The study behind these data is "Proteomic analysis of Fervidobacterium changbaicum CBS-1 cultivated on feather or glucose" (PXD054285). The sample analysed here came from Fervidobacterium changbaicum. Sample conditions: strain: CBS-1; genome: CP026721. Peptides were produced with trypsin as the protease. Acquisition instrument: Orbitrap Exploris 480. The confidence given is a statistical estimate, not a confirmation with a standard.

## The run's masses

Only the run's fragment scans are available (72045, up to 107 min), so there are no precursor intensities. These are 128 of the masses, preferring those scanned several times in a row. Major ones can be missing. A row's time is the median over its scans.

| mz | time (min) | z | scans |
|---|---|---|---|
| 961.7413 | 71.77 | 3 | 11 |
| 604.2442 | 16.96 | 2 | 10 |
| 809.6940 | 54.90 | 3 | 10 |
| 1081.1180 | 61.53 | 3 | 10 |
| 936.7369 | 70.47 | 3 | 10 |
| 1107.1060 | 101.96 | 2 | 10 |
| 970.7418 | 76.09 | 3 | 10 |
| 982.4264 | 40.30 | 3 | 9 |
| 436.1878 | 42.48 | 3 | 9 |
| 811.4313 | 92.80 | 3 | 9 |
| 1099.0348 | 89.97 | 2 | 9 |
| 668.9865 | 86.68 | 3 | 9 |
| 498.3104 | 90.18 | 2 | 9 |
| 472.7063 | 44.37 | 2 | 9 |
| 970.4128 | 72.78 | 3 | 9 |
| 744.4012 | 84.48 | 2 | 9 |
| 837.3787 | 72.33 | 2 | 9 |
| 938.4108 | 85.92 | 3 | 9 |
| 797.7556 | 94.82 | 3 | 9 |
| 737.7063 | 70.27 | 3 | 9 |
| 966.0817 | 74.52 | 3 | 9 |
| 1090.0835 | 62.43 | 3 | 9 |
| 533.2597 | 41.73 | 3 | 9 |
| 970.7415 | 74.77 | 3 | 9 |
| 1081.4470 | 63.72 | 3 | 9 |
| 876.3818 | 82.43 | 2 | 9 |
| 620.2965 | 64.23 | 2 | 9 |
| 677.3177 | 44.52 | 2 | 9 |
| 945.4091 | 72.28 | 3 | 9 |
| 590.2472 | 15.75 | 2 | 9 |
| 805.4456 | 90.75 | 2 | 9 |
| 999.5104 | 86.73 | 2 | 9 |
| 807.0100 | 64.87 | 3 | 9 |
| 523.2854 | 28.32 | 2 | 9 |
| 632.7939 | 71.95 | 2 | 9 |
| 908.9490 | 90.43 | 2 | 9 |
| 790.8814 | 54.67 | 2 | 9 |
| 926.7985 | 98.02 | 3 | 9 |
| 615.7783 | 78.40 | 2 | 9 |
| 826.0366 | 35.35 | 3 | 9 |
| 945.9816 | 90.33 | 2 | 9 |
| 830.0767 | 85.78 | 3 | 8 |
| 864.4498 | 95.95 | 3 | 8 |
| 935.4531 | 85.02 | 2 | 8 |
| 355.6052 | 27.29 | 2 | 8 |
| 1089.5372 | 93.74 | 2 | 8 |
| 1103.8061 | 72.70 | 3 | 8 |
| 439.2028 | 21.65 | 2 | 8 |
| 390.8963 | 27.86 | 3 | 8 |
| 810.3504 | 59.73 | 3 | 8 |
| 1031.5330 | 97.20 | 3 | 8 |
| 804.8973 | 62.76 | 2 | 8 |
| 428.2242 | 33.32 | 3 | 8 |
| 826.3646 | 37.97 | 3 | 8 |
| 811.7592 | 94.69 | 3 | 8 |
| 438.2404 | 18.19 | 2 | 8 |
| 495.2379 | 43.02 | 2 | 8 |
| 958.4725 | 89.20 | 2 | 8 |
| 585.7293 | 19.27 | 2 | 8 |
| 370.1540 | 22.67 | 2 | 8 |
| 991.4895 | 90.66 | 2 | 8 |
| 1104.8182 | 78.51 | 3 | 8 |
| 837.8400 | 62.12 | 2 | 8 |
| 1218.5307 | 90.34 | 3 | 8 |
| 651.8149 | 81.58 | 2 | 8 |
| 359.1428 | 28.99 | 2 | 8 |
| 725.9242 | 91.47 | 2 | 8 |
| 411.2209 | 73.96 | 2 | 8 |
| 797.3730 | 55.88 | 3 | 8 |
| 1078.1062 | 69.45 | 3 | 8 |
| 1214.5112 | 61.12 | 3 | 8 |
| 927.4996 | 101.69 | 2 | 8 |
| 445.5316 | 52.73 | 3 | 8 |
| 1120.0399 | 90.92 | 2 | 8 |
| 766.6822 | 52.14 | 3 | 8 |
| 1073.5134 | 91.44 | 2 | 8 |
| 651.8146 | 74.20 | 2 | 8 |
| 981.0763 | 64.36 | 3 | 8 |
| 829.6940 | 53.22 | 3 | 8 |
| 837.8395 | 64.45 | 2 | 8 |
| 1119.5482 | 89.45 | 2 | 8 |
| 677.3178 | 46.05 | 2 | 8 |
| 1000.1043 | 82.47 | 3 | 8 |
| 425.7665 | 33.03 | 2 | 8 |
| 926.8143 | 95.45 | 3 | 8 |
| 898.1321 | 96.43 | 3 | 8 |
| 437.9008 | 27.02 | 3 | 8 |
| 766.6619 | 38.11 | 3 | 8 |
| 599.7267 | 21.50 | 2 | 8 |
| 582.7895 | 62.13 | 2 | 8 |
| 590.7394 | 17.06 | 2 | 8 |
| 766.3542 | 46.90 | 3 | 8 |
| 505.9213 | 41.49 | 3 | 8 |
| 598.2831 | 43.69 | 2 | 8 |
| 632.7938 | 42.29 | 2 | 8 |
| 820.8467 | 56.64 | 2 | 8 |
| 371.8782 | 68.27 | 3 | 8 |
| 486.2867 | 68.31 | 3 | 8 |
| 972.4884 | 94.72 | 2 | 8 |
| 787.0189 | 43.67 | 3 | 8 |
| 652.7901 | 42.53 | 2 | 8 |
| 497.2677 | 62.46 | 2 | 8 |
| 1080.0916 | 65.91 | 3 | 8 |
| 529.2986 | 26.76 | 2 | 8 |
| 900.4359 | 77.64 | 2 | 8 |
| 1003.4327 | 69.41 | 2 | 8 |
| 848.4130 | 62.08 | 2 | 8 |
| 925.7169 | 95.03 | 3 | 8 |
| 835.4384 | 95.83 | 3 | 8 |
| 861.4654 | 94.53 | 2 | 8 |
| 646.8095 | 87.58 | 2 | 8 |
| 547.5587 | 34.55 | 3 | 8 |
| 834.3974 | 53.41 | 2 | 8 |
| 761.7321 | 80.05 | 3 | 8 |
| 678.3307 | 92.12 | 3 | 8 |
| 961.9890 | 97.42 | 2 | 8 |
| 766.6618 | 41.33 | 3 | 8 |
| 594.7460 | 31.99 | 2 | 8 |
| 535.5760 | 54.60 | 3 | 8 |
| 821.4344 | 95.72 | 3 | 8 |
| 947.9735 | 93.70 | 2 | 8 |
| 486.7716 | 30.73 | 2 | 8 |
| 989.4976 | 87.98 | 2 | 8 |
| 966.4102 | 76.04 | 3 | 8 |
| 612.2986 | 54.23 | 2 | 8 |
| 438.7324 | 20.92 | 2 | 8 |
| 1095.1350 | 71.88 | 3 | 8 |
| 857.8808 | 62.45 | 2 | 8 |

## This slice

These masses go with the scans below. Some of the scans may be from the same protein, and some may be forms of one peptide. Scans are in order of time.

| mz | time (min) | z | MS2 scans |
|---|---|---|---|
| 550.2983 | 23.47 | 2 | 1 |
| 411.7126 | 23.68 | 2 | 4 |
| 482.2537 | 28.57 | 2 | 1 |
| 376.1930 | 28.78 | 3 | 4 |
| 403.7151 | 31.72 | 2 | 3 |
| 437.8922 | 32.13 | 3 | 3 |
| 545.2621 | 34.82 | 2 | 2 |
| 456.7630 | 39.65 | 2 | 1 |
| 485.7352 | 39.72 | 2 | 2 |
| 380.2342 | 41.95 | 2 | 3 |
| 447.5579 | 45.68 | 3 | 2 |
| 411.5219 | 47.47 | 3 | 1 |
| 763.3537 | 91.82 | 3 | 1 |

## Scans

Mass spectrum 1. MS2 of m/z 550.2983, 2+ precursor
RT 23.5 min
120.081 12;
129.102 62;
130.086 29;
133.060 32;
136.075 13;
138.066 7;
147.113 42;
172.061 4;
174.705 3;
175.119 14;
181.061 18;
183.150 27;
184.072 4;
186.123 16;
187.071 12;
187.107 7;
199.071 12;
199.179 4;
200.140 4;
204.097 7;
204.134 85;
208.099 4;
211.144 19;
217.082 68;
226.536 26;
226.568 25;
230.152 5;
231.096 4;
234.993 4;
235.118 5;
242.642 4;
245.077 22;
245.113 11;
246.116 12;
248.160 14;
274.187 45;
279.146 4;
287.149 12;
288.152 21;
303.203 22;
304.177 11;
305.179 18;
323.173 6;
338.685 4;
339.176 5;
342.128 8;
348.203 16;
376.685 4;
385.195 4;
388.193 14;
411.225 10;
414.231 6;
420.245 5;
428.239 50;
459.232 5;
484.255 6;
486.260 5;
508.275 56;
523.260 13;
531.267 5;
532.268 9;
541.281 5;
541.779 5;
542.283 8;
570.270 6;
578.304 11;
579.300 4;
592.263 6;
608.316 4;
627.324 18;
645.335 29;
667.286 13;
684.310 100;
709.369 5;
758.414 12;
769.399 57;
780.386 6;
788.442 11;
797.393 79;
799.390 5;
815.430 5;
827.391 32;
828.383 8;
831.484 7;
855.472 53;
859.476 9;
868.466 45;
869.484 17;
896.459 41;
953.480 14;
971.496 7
Suggested sequence: RYYSNIVGK (high)
Protein: FprA family A-type flavoprotein (CBS1_09745, A0ABX5QU41)
Labelled peaks:
129.10  y1-H2O
130.09  y1-NH3
136.08  Y immonium
147.11  y1
186.12  y2-H2O
187.11  y2-NH3
204.13  y2
303.20  y3
414.23  int(SNIV)
541.78  precursor-NH3++
570.27  b4
667.29  b5-NH3
684.31  b5
769.40  a6
797.39  b6
868.47  a7
896.46  b7
953.48  b8

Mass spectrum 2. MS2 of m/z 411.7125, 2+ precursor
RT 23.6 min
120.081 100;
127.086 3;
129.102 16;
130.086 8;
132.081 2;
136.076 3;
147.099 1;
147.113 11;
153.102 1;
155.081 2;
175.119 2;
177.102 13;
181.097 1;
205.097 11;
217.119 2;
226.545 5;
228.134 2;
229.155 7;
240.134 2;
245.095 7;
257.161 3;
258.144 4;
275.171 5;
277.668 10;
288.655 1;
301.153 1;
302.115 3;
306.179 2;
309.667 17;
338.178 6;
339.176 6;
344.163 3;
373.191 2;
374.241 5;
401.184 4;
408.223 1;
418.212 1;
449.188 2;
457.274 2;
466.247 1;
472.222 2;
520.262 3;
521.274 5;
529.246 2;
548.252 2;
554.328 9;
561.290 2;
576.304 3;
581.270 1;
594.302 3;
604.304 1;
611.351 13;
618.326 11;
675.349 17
Suggested sequence: FGPM[Oxidation]VQK (high)
Protein: FprA family A-type flavoprotein (CBS1_09745, A0ABX5QU41)
Labelled peaks:
120.08  F immonium
127.09  int(GP-CO)
129.10  y1-H2O
130.09  y1-NH3
147.11  y1
155.08  int(GP)
177.10  a2
205.10  b2
228.13  int(VQ)
245.10  int(PM[Oxidation])
257.16  y2-H2O
258.14  y2-NH3
275.17  y2
277.67  y5-CH4SO++
301.15  y5-NH3++
302.12  int(GPM[Oxidation])
306.18  y6-CH4SO++
309.67  y5++
338.18  y6++
344.16  int(PM[Oxidation]V)
374.24  y3
401.18  int(GPM[Oxidation]V)
449.19  b4
457.27  y4-CH4SO
472.22  int(PM[Oxidation]VQ)
521.27  y4
548.25  b5
554.33  y5-CH4SO
611.35  y6-CH4SO
618.33  y5
675.35  y6

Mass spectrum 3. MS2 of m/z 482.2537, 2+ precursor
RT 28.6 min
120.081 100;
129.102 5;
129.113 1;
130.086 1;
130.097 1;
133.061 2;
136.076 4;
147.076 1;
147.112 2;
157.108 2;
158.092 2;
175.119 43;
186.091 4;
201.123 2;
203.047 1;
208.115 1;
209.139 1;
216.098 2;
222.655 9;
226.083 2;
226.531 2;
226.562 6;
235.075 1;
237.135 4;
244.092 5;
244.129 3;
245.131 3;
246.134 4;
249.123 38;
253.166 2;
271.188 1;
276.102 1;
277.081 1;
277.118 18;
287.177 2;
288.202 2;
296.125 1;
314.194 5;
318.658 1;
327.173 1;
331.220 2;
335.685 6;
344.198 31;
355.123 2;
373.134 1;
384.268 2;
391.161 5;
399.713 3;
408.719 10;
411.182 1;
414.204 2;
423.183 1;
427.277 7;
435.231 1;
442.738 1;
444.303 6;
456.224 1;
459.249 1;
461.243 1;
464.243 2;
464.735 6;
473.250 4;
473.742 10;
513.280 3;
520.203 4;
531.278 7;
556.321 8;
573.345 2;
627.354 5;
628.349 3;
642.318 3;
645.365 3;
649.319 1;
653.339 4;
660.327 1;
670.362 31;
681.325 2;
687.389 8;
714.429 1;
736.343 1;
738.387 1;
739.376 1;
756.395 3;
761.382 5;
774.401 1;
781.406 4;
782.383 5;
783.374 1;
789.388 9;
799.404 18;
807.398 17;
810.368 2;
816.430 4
Suggested sequence: FENEIRR (high)
Protein: FprA family A-type flavoprotein (CBS1_09745, A0ABX5QU41)
Labelled peaks:
120.08  F immonium
129.11  R immonium
157.11  y1-H2O
158.09  y1-NH3
175.12  y1
216.10  int(EN-CO)
226.08  int(EN-H2O)
244.09  int(EN)
249.12  a2
277.12  b2
287.18  y4++
314.19  y2-NH3
331.22  y2
335.69  y5-NH3++
344.20  y5++
355.12  int(ENE-H2O)
373.13  int(ENE)
391.16  b3
399.71  y6-H2O++
408.72  y6++
427.28  y3-NH3
444.30  y3
473.25  precursor-H2O++
473.74  precursor-NH3++
513.28  int(NEIR)
520.20  b4
556.32  y4-NH3
573.35  y4
670.36  y5-NH3
687.39  y5
789.39  b6
799.40  y6-NH3
816.43  y6

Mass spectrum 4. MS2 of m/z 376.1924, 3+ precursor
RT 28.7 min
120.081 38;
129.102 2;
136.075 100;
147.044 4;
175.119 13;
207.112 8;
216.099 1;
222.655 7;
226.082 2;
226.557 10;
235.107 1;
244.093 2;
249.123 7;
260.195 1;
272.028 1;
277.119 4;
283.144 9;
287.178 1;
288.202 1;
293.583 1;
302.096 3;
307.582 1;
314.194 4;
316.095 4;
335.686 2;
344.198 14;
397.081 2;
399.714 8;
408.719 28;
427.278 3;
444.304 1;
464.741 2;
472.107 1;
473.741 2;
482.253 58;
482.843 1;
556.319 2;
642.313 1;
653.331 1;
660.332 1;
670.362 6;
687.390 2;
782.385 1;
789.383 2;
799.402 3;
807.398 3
Relative to scan 3, this peptide measures about 163.06 Da heavier. The peaks in common include that scan's y1, y3, y4++, y5, y5++ and y6++.
Suggested sequence: YFENEIRR (high)
Protein: FprA family A-type flavoprotein (CBS1_09745, A0ABX5QU41)
Labelled peaks:
120.08  F immonium
136.08  Y immonium
175.12  y1
216.10  int(EN-CO)
222.66  y3++
226.08  int(EN-H2O)
244.09  int(EN)
249.12  int(FE-CO)
277.12  int(FE)
283.14  a2
287.18  y4++
314.19  y2-NH3
335.69  y5-NH3++
344.20  y5++
399.71  y6-H2O++
408.72  y6++
427.28  y3-NH3
444.30  y3
473.74  y7-NH3++
482.25  y7++
556.32  y4-NH3
670.36  y5-NH3
687.39  y5
799.40  y6-NH3

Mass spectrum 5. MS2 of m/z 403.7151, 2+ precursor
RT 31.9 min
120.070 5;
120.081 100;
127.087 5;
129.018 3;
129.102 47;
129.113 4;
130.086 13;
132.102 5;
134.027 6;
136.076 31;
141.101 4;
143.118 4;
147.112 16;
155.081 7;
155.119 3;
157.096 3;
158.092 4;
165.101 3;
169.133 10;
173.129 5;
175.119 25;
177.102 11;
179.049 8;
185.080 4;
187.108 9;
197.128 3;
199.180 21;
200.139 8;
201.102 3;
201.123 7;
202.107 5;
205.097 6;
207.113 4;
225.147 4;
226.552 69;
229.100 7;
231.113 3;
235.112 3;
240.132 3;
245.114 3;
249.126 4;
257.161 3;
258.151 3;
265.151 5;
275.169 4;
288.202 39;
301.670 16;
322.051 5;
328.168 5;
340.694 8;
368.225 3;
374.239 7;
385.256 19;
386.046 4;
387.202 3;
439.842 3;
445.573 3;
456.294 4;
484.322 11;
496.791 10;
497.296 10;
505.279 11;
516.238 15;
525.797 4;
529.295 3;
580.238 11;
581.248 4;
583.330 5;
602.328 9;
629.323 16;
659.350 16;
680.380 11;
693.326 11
Against scan 2, the neutral mass is about 15.99 Da lighter. Shared peaks include scan 2's b2, y1, y2 and y3. Shifted by that mass, divided by the ion's charge: that scan's y4 to 505.28, y5 to 602.33, y5++ to 301.67, y6 to 659.35.
Suggested sequence: FGPMVQK (high)
Protein: FprA family A-type flavoprotein (CBS1_09745, A0ABX5QU41)
Labelled peaks:
120.08  F immonium
129.10  y1-H2O
130.09  y1-NH3
147.11  y1
177.10  a2
205.10  b2
257.16  y2-H2O
275.17  y2
301.67  y5++
328.17  int(PMV)
374.24  y3
505.28  y4
602.33  y5
659.35  y6

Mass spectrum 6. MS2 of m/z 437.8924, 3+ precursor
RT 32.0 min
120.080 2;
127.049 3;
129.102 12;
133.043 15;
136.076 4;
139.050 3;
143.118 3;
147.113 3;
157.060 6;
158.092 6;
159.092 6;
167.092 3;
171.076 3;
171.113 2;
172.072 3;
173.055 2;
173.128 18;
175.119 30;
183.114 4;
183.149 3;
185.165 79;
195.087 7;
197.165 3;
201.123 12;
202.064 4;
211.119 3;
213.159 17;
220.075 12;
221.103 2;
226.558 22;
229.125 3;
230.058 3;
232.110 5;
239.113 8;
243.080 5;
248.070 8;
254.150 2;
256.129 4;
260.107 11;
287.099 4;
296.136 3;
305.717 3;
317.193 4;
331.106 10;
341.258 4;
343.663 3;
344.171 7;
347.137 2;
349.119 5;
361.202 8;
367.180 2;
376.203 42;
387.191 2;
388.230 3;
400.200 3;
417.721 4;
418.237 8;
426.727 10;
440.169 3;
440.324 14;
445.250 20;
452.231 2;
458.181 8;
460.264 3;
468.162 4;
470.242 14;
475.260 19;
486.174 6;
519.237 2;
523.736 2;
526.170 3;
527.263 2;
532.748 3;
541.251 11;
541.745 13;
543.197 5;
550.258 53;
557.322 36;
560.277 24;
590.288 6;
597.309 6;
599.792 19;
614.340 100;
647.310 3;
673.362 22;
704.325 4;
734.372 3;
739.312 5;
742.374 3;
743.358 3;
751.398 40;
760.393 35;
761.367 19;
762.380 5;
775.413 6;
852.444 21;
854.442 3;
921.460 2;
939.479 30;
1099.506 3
Suggested sequence: IVC[Carbamidomethyl]STHGPVWR (fairly high)
Protein: FprA family A-type flavoprotein (CBS1_09745, A0ABX5QU41)
Labelled peaks:
133.04  C(cam) immonium
158.09  y1-NH3
159.09  W immonium
167.09  int(HG-CO)
175.12  y1
185.17  a2
195.09  int(HG)
211.12  int(TH-CO)
213.16  b2
220.08  int(C[Carbamidomethyl]S-CO)
221.10  int(TH-H2O)
230.06  int(C[Carbamidomethyl]S-H2O)
232.11  int(VC[Carbamidomethyl]-CO)
239.11  int(TH)
248.07  int(C[Carbamidomethyl]S)
254.15  int(GPV)
260.11  int(VC[Carbamidomethyl])
296.14  int(THG)
331.11  int(C[Carbamidomethyl]ST-H2O)
344.17  y2-NH3
347.14  int(VC[Carbamidomethyl]S)
349.12  int(C[Carbamidomethyl]ST)
361.20  y2
376.20  y6++
400.20  y10+++
417.72  y7-H2O++
426.73  y7++
460.26  y3
470.24  y8++
486.17  int(C[Carbamidomethyl]STH)
541.25  y9-H2O++
541.75  y9-NH3++
550.26  y9++
557.32  y4
560.28  b10-H2O++
597.31  y5-NH3
599.79  y10++
614.34  y5
734.37  y6-NH3
751.40  y6
852.44  y7
921.46  y8-H2O
939.48  y8
1099.51  y9
Likely co-fragmented peptide: KVLVIGGGDGGSVR/3 at m/z 438.59, with y4 418.24, b4 440.32, y5 475.26, y6 590.29, y7 647.31

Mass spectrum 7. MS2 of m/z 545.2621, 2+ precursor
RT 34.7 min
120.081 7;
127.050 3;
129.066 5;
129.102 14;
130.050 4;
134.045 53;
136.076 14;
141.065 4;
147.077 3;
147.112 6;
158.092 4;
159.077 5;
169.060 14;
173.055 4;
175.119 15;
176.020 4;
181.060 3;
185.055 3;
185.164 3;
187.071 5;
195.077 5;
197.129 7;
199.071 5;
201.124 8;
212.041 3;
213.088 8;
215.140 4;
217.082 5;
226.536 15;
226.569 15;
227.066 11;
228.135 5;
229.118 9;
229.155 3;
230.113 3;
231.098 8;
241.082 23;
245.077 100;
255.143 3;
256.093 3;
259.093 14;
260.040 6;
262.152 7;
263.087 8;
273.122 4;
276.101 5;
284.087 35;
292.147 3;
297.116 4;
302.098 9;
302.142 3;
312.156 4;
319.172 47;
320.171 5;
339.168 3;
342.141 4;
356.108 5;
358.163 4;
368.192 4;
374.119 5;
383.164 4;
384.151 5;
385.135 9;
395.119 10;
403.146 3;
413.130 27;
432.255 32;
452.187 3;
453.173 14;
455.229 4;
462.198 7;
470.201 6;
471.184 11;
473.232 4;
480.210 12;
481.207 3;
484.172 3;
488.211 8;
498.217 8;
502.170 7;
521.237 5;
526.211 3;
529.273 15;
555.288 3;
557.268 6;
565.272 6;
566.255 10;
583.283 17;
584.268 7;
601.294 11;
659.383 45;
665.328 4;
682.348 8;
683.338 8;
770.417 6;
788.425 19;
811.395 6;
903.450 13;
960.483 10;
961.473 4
Suggested sequence: EGDEINLGSR (high)
Protein: FprA family A-type flavoprotein (CBS1_09745, A0ABX5QU41)
Labelled peaks:
158.09  y1-NH3
159.08  a2
169.06  b2-H2O
175.12  y1
187.07  b2
262.15  y2
284.09  b3-H2O
302.10  b3
302.14  y3-NH3
319.17  y3
358.16  int(DEI)
413.13  b4-H2O
432.26  y4
526.21  b5-H2O
529.27  y5-NH3
659.38  y6
770.42  y7-H2O
788.43  y7
903.45  y8

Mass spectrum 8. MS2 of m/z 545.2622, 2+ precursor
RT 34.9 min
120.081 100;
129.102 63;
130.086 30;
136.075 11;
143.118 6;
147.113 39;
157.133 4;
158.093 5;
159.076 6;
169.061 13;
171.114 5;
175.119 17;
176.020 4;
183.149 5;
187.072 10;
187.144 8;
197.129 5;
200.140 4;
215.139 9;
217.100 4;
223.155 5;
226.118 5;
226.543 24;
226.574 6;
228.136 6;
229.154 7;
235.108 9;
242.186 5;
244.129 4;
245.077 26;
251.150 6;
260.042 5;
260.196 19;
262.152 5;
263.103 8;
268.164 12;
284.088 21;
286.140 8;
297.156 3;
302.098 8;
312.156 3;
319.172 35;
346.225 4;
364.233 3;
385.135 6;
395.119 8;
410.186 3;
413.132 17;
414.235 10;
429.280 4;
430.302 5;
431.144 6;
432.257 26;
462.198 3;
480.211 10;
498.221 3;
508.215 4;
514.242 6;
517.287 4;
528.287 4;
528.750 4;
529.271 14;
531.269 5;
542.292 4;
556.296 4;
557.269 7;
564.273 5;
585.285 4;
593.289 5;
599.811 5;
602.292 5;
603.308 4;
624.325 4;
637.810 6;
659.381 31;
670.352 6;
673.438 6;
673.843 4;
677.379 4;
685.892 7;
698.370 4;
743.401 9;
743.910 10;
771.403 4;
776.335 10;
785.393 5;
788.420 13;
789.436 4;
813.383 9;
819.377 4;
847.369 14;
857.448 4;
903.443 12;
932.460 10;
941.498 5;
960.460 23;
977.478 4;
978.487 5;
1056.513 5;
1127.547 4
The same precursor as scan 7 and at about the same time. Recurring here: that scan's b3, y1, y2, y3, y4, y6, y7 and y8.
Suggested sequence: EGDEINLGSR (high)
Protein: FprA family A-type flavoprotein (CBS1_09745, A0ABX5QU41)
Labelled peaks:
158.09  y1-NH3
159.08  a2
169.06  b2-H2O
175.12  y1
187.07  b2
262.15  y2
284.09  b3-H2O
302.10  b3
319.17  y3
413.13  b4-H2O
431.14  b4
432.26  y4
528.29  y5-H2O
529.27  y5-NH3
659.38  y6
771.40  y7-NH3
788.42  y7
903.44  y8
Likely co-fragmented peptide: FDQNRDAIKDAVIK/3 at m/z 544.96, with y1 147.11, y2 260.20, b2 263.10, y4 430.30, b6 776.34, b7 847.37, b8 960.46

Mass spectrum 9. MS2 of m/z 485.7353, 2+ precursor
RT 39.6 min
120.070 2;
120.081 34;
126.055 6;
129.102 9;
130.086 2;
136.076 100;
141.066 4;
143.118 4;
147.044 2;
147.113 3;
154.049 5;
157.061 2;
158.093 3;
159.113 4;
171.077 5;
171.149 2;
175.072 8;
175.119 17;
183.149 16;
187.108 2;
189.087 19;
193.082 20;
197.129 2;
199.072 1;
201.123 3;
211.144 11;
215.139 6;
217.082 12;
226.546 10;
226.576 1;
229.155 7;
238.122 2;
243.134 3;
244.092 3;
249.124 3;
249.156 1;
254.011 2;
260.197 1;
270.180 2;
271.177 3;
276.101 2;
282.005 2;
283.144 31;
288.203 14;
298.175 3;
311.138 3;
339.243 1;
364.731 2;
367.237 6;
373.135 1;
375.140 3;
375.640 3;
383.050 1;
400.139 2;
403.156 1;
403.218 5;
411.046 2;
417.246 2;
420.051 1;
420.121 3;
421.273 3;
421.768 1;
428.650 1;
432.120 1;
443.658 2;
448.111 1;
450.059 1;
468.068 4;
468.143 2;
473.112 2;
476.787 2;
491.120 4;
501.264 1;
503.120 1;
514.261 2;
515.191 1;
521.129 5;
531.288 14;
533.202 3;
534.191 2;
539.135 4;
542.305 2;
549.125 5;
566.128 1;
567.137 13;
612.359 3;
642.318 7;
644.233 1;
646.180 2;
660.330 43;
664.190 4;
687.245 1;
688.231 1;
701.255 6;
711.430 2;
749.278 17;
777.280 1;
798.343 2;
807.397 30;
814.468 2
Against scan 4, this peptide measures about 156.10 Da lighter. Recurring here: that scan's y1. Shifted by that mass: that scan's y3 to 288.20 (y2 here), y5 to 531.29 (y4 here).
Suggested sequence: YFENEIR (high)
Protein: FprA family A-type flavoprotein (CBS1_09745, A0ABX5QU41)
Labelled peaks:
120.08  F immonium
136.08  Y immonium
158.09  y1-NH3
175.12  y1
215.14  int(EI-CO)
243.13  int(EI)
244.09  int(EN)
271.18  y2-NH3
283.14  a2
288.20  y2
311.14  b2
373.14  int(ENE)
417.25  y3
514.26  y4-NH3
531.29  y4
642.32  y5-H2O
660.33  y5
807.40  y6

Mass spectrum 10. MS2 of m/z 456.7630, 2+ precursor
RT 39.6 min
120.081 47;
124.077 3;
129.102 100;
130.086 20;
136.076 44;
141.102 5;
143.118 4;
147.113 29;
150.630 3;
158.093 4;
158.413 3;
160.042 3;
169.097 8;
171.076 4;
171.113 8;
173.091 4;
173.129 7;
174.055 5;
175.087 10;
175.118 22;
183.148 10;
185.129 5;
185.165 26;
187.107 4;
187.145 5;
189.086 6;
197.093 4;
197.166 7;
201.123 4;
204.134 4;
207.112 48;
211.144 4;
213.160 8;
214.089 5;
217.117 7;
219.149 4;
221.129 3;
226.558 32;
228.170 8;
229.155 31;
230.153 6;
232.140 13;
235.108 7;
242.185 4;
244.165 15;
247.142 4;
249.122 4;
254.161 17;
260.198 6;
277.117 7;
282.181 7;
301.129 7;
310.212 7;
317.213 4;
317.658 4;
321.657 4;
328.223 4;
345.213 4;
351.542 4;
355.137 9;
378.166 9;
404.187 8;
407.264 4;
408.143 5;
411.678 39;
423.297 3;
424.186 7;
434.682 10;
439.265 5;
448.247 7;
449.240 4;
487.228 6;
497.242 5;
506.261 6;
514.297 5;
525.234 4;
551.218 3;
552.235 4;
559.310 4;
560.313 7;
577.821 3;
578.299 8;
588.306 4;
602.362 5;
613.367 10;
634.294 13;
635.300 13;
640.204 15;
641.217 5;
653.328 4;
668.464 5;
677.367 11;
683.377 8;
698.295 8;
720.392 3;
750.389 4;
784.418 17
Suggested sequence: KTFEFIK (fairly high)
Protein: FprA family A-type flavoprotein (CBS1_09745, A0ABX5QU41)
Labelled peaks:
120.08  F immonium
129.10  y1-H2O
130.09  y1-NH3
147.11  y1
230.15  b2
242.19  y2-H2O
260.20  y2
407.26  y3
448.25  precursor-NH3++
506.26  b4
653.33  b5
683.38  y5
784.42  y6

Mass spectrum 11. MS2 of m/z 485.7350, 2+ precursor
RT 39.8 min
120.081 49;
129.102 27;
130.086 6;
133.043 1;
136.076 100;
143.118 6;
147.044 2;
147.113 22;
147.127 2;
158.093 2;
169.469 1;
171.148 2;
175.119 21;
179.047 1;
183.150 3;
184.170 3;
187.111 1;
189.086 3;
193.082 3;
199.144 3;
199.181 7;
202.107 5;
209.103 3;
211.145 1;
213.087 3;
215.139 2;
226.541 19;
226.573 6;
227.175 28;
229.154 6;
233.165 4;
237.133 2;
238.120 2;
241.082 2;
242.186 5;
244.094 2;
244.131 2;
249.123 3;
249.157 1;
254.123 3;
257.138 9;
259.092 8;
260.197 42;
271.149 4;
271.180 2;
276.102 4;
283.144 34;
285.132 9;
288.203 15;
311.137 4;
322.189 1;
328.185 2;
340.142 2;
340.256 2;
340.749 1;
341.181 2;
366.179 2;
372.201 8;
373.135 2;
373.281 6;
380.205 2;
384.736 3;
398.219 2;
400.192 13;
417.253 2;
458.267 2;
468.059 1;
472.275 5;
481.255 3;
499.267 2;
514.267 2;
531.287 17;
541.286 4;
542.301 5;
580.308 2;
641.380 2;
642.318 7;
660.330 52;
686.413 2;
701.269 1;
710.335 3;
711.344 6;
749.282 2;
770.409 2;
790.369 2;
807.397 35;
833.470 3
Same precursor as scan 9 and at about the same time. Shared peaks include scan 9's b2, y1, y2, y4, y5 and y6.
Suggested sequence: YFENEIR (high)
Protein: FprA family A-type flavoprotein (CBS1_09745, A0ABX5QU41)
Labelled peaks:
120.08  F immonium
136.08  Y immonium
158.09  y1-NH3
175.12  y1
244.09  int(EN)
271.18  y2-NH3
283.14  a2
288.20  y2
311.14  b2
373.14  int(ENE)
514.27  y4-NH3
531.29  y4
642.32  y5-H2O
660.33  y5
790.37  y6-NH3
807.40  y6

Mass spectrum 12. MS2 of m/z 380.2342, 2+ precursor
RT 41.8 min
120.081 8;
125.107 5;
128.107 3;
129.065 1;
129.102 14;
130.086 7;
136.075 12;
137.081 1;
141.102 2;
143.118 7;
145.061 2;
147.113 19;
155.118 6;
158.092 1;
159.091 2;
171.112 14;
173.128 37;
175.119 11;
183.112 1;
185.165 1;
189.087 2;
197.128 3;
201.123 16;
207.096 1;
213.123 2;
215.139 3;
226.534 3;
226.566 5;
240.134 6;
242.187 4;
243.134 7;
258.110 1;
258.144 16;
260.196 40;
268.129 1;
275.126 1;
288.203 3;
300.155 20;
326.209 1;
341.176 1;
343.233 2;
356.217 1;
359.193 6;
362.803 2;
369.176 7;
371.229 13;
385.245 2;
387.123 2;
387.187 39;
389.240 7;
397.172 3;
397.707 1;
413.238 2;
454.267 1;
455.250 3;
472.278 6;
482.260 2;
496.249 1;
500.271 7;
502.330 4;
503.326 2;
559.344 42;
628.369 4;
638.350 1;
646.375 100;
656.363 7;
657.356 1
Suggested sequence: LSGLEIK (high)
Protein: FprA family A-type flavoprotein (CBS1_09745, A0ABX5QU41)
Labelled peaks:
129.10  y1-H2O
130.09  y1-NH3
143.12  int(GL-CO)
145.06  int(SG)
147.11  y1
171.11  int(GL)
173.13  a2
183.11  b2-H2O
201.12  b2
215.14  int(LE-CO)
240.13  b3-H2O
242.19  y2-H2O
243.13  int(LE)
258.14  b3
260.20  y2
300.16  int(GLE)
343.23  a4
356.22  int(LEI)
371.23  b4
387.19  int(SGLE)
389.24  y3
413.24  int(GLEI)
472.28  a5
482.26  b5-H2O
500.27  b5
559.34  y5
628.37  y6-H2O
646.38  y6

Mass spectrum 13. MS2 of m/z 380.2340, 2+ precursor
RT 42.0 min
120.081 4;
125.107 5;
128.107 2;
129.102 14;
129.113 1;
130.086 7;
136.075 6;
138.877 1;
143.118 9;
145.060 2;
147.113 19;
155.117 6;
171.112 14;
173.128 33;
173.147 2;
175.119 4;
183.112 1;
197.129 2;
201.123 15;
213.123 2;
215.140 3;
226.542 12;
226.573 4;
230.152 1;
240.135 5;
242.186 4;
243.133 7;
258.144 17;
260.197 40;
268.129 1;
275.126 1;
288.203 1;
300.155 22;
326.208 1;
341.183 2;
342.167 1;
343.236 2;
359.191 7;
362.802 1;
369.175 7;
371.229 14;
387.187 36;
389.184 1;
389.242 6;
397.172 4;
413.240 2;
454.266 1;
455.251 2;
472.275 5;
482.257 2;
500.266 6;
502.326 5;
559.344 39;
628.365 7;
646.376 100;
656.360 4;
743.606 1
Same precursor as scan 12 and at about the same time. The peaks in common include that scan's b3, b4, b5, y1, y2, y3, y5 and y6.
Suggested sequence: LSGLEIK (high)
Protein: FprA family A-type flavoprotein (CBS1_09745, A0ABX5QU41)
Labelled peaks:
129.10  y1-H2O
130.09  y1-NH3
143.12  int(GL-CO)
145.06  int(SG)
147.11  y1
171.11  int(GL)
173.13  a2
183.11  b2-H2O
201.12  b2
215.14  int(LE-CO)
230.15  a3
240.14  b3-H2O
242.19  y2-H2O
243.13  int(LE)
258.14  b3
260.20  y2
300.16  int(GLE)
343.24  a4
371.23  b4
387.19  int(SGLE)
389.24  y3
413.24  int(GLEI)
472.28  a5
482.26  b5-H2O
500.27  b5
502.33  y4
559.34  y5
628.37  y6-H2O
646.38  y6

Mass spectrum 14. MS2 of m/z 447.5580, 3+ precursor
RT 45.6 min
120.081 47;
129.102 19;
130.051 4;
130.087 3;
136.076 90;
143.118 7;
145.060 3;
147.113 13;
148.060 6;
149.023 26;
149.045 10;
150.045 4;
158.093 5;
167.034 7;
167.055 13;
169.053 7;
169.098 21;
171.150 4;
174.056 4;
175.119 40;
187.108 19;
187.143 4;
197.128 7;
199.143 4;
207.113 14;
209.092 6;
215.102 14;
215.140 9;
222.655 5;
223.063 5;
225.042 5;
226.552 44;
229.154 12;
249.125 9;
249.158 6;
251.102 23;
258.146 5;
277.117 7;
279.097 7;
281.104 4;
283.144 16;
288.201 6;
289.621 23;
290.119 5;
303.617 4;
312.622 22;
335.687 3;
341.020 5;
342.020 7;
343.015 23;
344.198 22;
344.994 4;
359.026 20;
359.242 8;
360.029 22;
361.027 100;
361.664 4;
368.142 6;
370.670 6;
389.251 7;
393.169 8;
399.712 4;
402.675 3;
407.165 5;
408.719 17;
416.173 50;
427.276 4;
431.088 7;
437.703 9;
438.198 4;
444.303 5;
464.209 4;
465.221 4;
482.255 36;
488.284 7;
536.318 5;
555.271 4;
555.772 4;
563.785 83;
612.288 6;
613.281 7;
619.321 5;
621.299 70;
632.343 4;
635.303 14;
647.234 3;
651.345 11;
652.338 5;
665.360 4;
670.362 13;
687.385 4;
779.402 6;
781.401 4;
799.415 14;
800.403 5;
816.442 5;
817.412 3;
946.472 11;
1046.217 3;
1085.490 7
Relative to scan 4, the neutral mass is about 214.10 Da heavier. Shared peaks include scan 4's y1, y3, y3++, y5, y5++, y6++ and y7++.
Suggested sequence: VDYFENEIRR (high)
Protein: FprA family A-type flavoprotein (CBS1_09745, A0ABX5QU41)
Labelled peaks:
120.08  F immonium
136.08  Y immonium
158.09  y1-NH3
175.12  y1
187.11  a2
215.10  b2
222.66  y3++
335.69  y5-NH3++
344.20  y5++
399.71  y6-H2O++
408.72  y6++
427.28  y3-NH3
444.30  y3
482.26  y7++
555.27  y8-NH3++
555.77  y8-NH3++ iso1
563.79  y8++
612.29  y9-H2O++
621.30  y9++
670.36  y5-NH3
687.39  y5
946.47  y7-NH3

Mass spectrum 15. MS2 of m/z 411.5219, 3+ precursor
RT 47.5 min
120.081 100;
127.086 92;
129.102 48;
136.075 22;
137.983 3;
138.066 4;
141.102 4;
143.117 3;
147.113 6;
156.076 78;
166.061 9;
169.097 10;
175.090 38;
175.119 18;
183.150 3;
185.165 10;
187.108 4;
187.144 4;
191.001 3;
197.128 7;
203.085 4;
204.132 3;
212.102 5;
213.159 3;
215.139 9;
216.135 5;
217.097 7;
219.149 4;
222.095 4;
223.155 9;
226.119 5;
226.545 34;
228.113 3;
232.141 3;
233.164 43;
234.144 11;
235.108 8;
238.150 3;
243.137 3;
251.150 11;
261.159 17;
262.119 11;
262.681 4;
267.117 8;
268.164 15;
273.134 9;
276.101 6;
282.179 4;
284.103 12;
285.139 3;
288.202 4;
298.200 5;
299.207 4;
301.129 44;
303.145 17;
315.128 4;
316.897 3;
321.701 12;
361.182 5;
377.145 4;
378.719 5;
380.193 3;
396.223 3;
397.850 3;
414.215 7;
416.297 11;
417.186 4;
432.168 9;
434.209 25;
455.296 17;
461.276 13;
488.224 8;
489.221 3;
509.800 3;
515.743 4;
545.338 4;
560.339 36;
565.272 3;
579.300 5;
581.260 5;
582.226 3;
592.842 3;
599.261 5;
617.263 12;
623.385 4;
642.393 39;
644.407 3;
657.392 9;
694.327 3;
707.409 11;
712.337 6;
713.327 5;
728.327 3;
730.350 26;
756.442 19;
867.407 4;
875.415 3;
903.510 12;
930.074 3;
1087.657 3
Suggested sequence: AMYHLEANFH (high)
Protein: FprA family A-type flavoprotein (CBS1_09745, A0ABX5QU41)
Labelled peaks:
120.08  F immonium
136.08  Y immonium
138.07  y1-H2O
156.08  y1
175.09  a2
203.09  b2
303.15  y2
315.13  int(EAN)
380.19  int(HLE)
414.22  int(YHL)
417.19  y3
432.17  int(MYH)
434.21  y7++
488.22  y4
515.74  y8++
581.26  y9++
599.26  y5-H2O
617.26  y5
712.34  y6-H2O
713.33  y6-NH3
730.35  y6
867.41  y7

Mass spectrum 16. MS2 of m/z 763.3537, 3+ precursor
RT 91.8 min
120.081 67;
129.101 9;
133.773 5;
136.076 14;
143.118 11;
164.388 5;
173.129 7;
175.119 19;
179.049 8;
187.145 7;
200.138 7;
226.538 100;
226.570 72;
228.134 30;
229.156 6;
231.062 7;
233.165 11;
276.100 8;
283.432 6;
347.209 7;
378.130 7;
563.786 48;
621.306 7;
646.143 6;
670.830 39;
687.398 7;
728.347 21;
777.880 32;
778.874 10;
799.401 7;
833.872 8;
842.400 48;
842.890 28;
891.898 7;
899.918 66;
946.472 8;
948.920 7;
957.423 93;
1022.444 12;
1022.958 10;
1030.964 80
Compared with scan 14, this peptide measures about 947.39 Da heavier. Recurring here: that scan's y1, y5, y8++ and y9++.
Suggested sequence: GGIFDDEVDVDYFENEIRR (high)
Protein: FprA family A-type flavoprotein (CBS1_09745, A0ABX5QU41)
Labelled peaks:
120.08  F immonium
136.08  Y immonium
175.12  y1
200.14  a3
228.13  b3
231.06  int(DD)
378.13  int(FDD)
563.79  y8++
621.31  y9++
670.83  y10++
687.40  y5
728.35  y11++
777.88  y12++
799.40  y6-NH3
842.40  y13++
899.92  y14++
946.47  y7-NH3
948.92  y15-NH3++
957.42  y15++
1022.44  y16-NH3++
1030.96  y16++

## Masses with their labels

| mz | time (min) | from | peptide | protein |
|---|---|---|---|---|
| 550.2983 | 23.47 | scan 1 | RYYSNIVGK | FprA family A-type flavoprotein (A0ABX5QU41) |
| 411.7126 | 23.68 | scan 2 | FGPM[Oxidation]VQK | FprA family A-type flavoprotein (A0ABX5QU41) |
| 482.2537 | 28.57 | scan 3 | FENEIRR | FprA family A-type flavoprotein (A0ABX5QU41) |
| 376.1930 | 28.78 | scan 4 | YFENEIRR | FprA family A-type flavoprotein (A0ABX5QU41) |
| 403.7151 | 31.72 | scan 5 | FGPMVQK | FprA family A-type flavoprotein (A0ABX5QU41) |
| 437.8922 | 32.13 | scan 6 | IVC[Carbamidomethyl]STHGPVWR | FprA family A-type flavoprotein (A0ABX5QU41) |
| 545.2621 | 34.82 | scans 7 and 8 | EGDEINLGSR | FprA family A-type flavoprotein (A0ABX5QU41) |
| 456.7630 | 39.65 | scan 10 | KTFEFIK | FprA family A-type flavoprotein (A0ABX5QU41) |
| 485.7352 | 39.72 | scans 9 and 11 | YFENEIR | FprA family A-type flavoprotein (A0ABX5QU41) |
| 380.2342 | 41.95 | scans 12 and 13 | LSGLEIK | FprA family A-type flavoprotein (A0ABX5QU41) |
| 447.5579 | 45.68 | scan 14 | VDYFENEIRR | FprA family A-type flavoprotein (A0ABX5QU41) |
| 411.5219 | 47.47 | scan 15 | AMYHLEANFH | FprA family A-type flavoprotein (A0ABX5QU41) |
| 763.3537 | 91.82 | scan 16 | GGIFDDEVDVDYFENEIRR | FprA family A-type flavoprotein (A0ABX5QU41) |

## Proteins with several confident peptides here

- Scans 1, 2, 3, 4, 5, 6, 7, 8, 9, 10, 11, 12, 13, 14, 15 and 16: 12 peptides of FprA family A-type flavoprotein (CBS1_09745, A0ABX5QU41). These scans cover residues 106-122, 126-135, 175-208 and 213-230 of its 397 residues.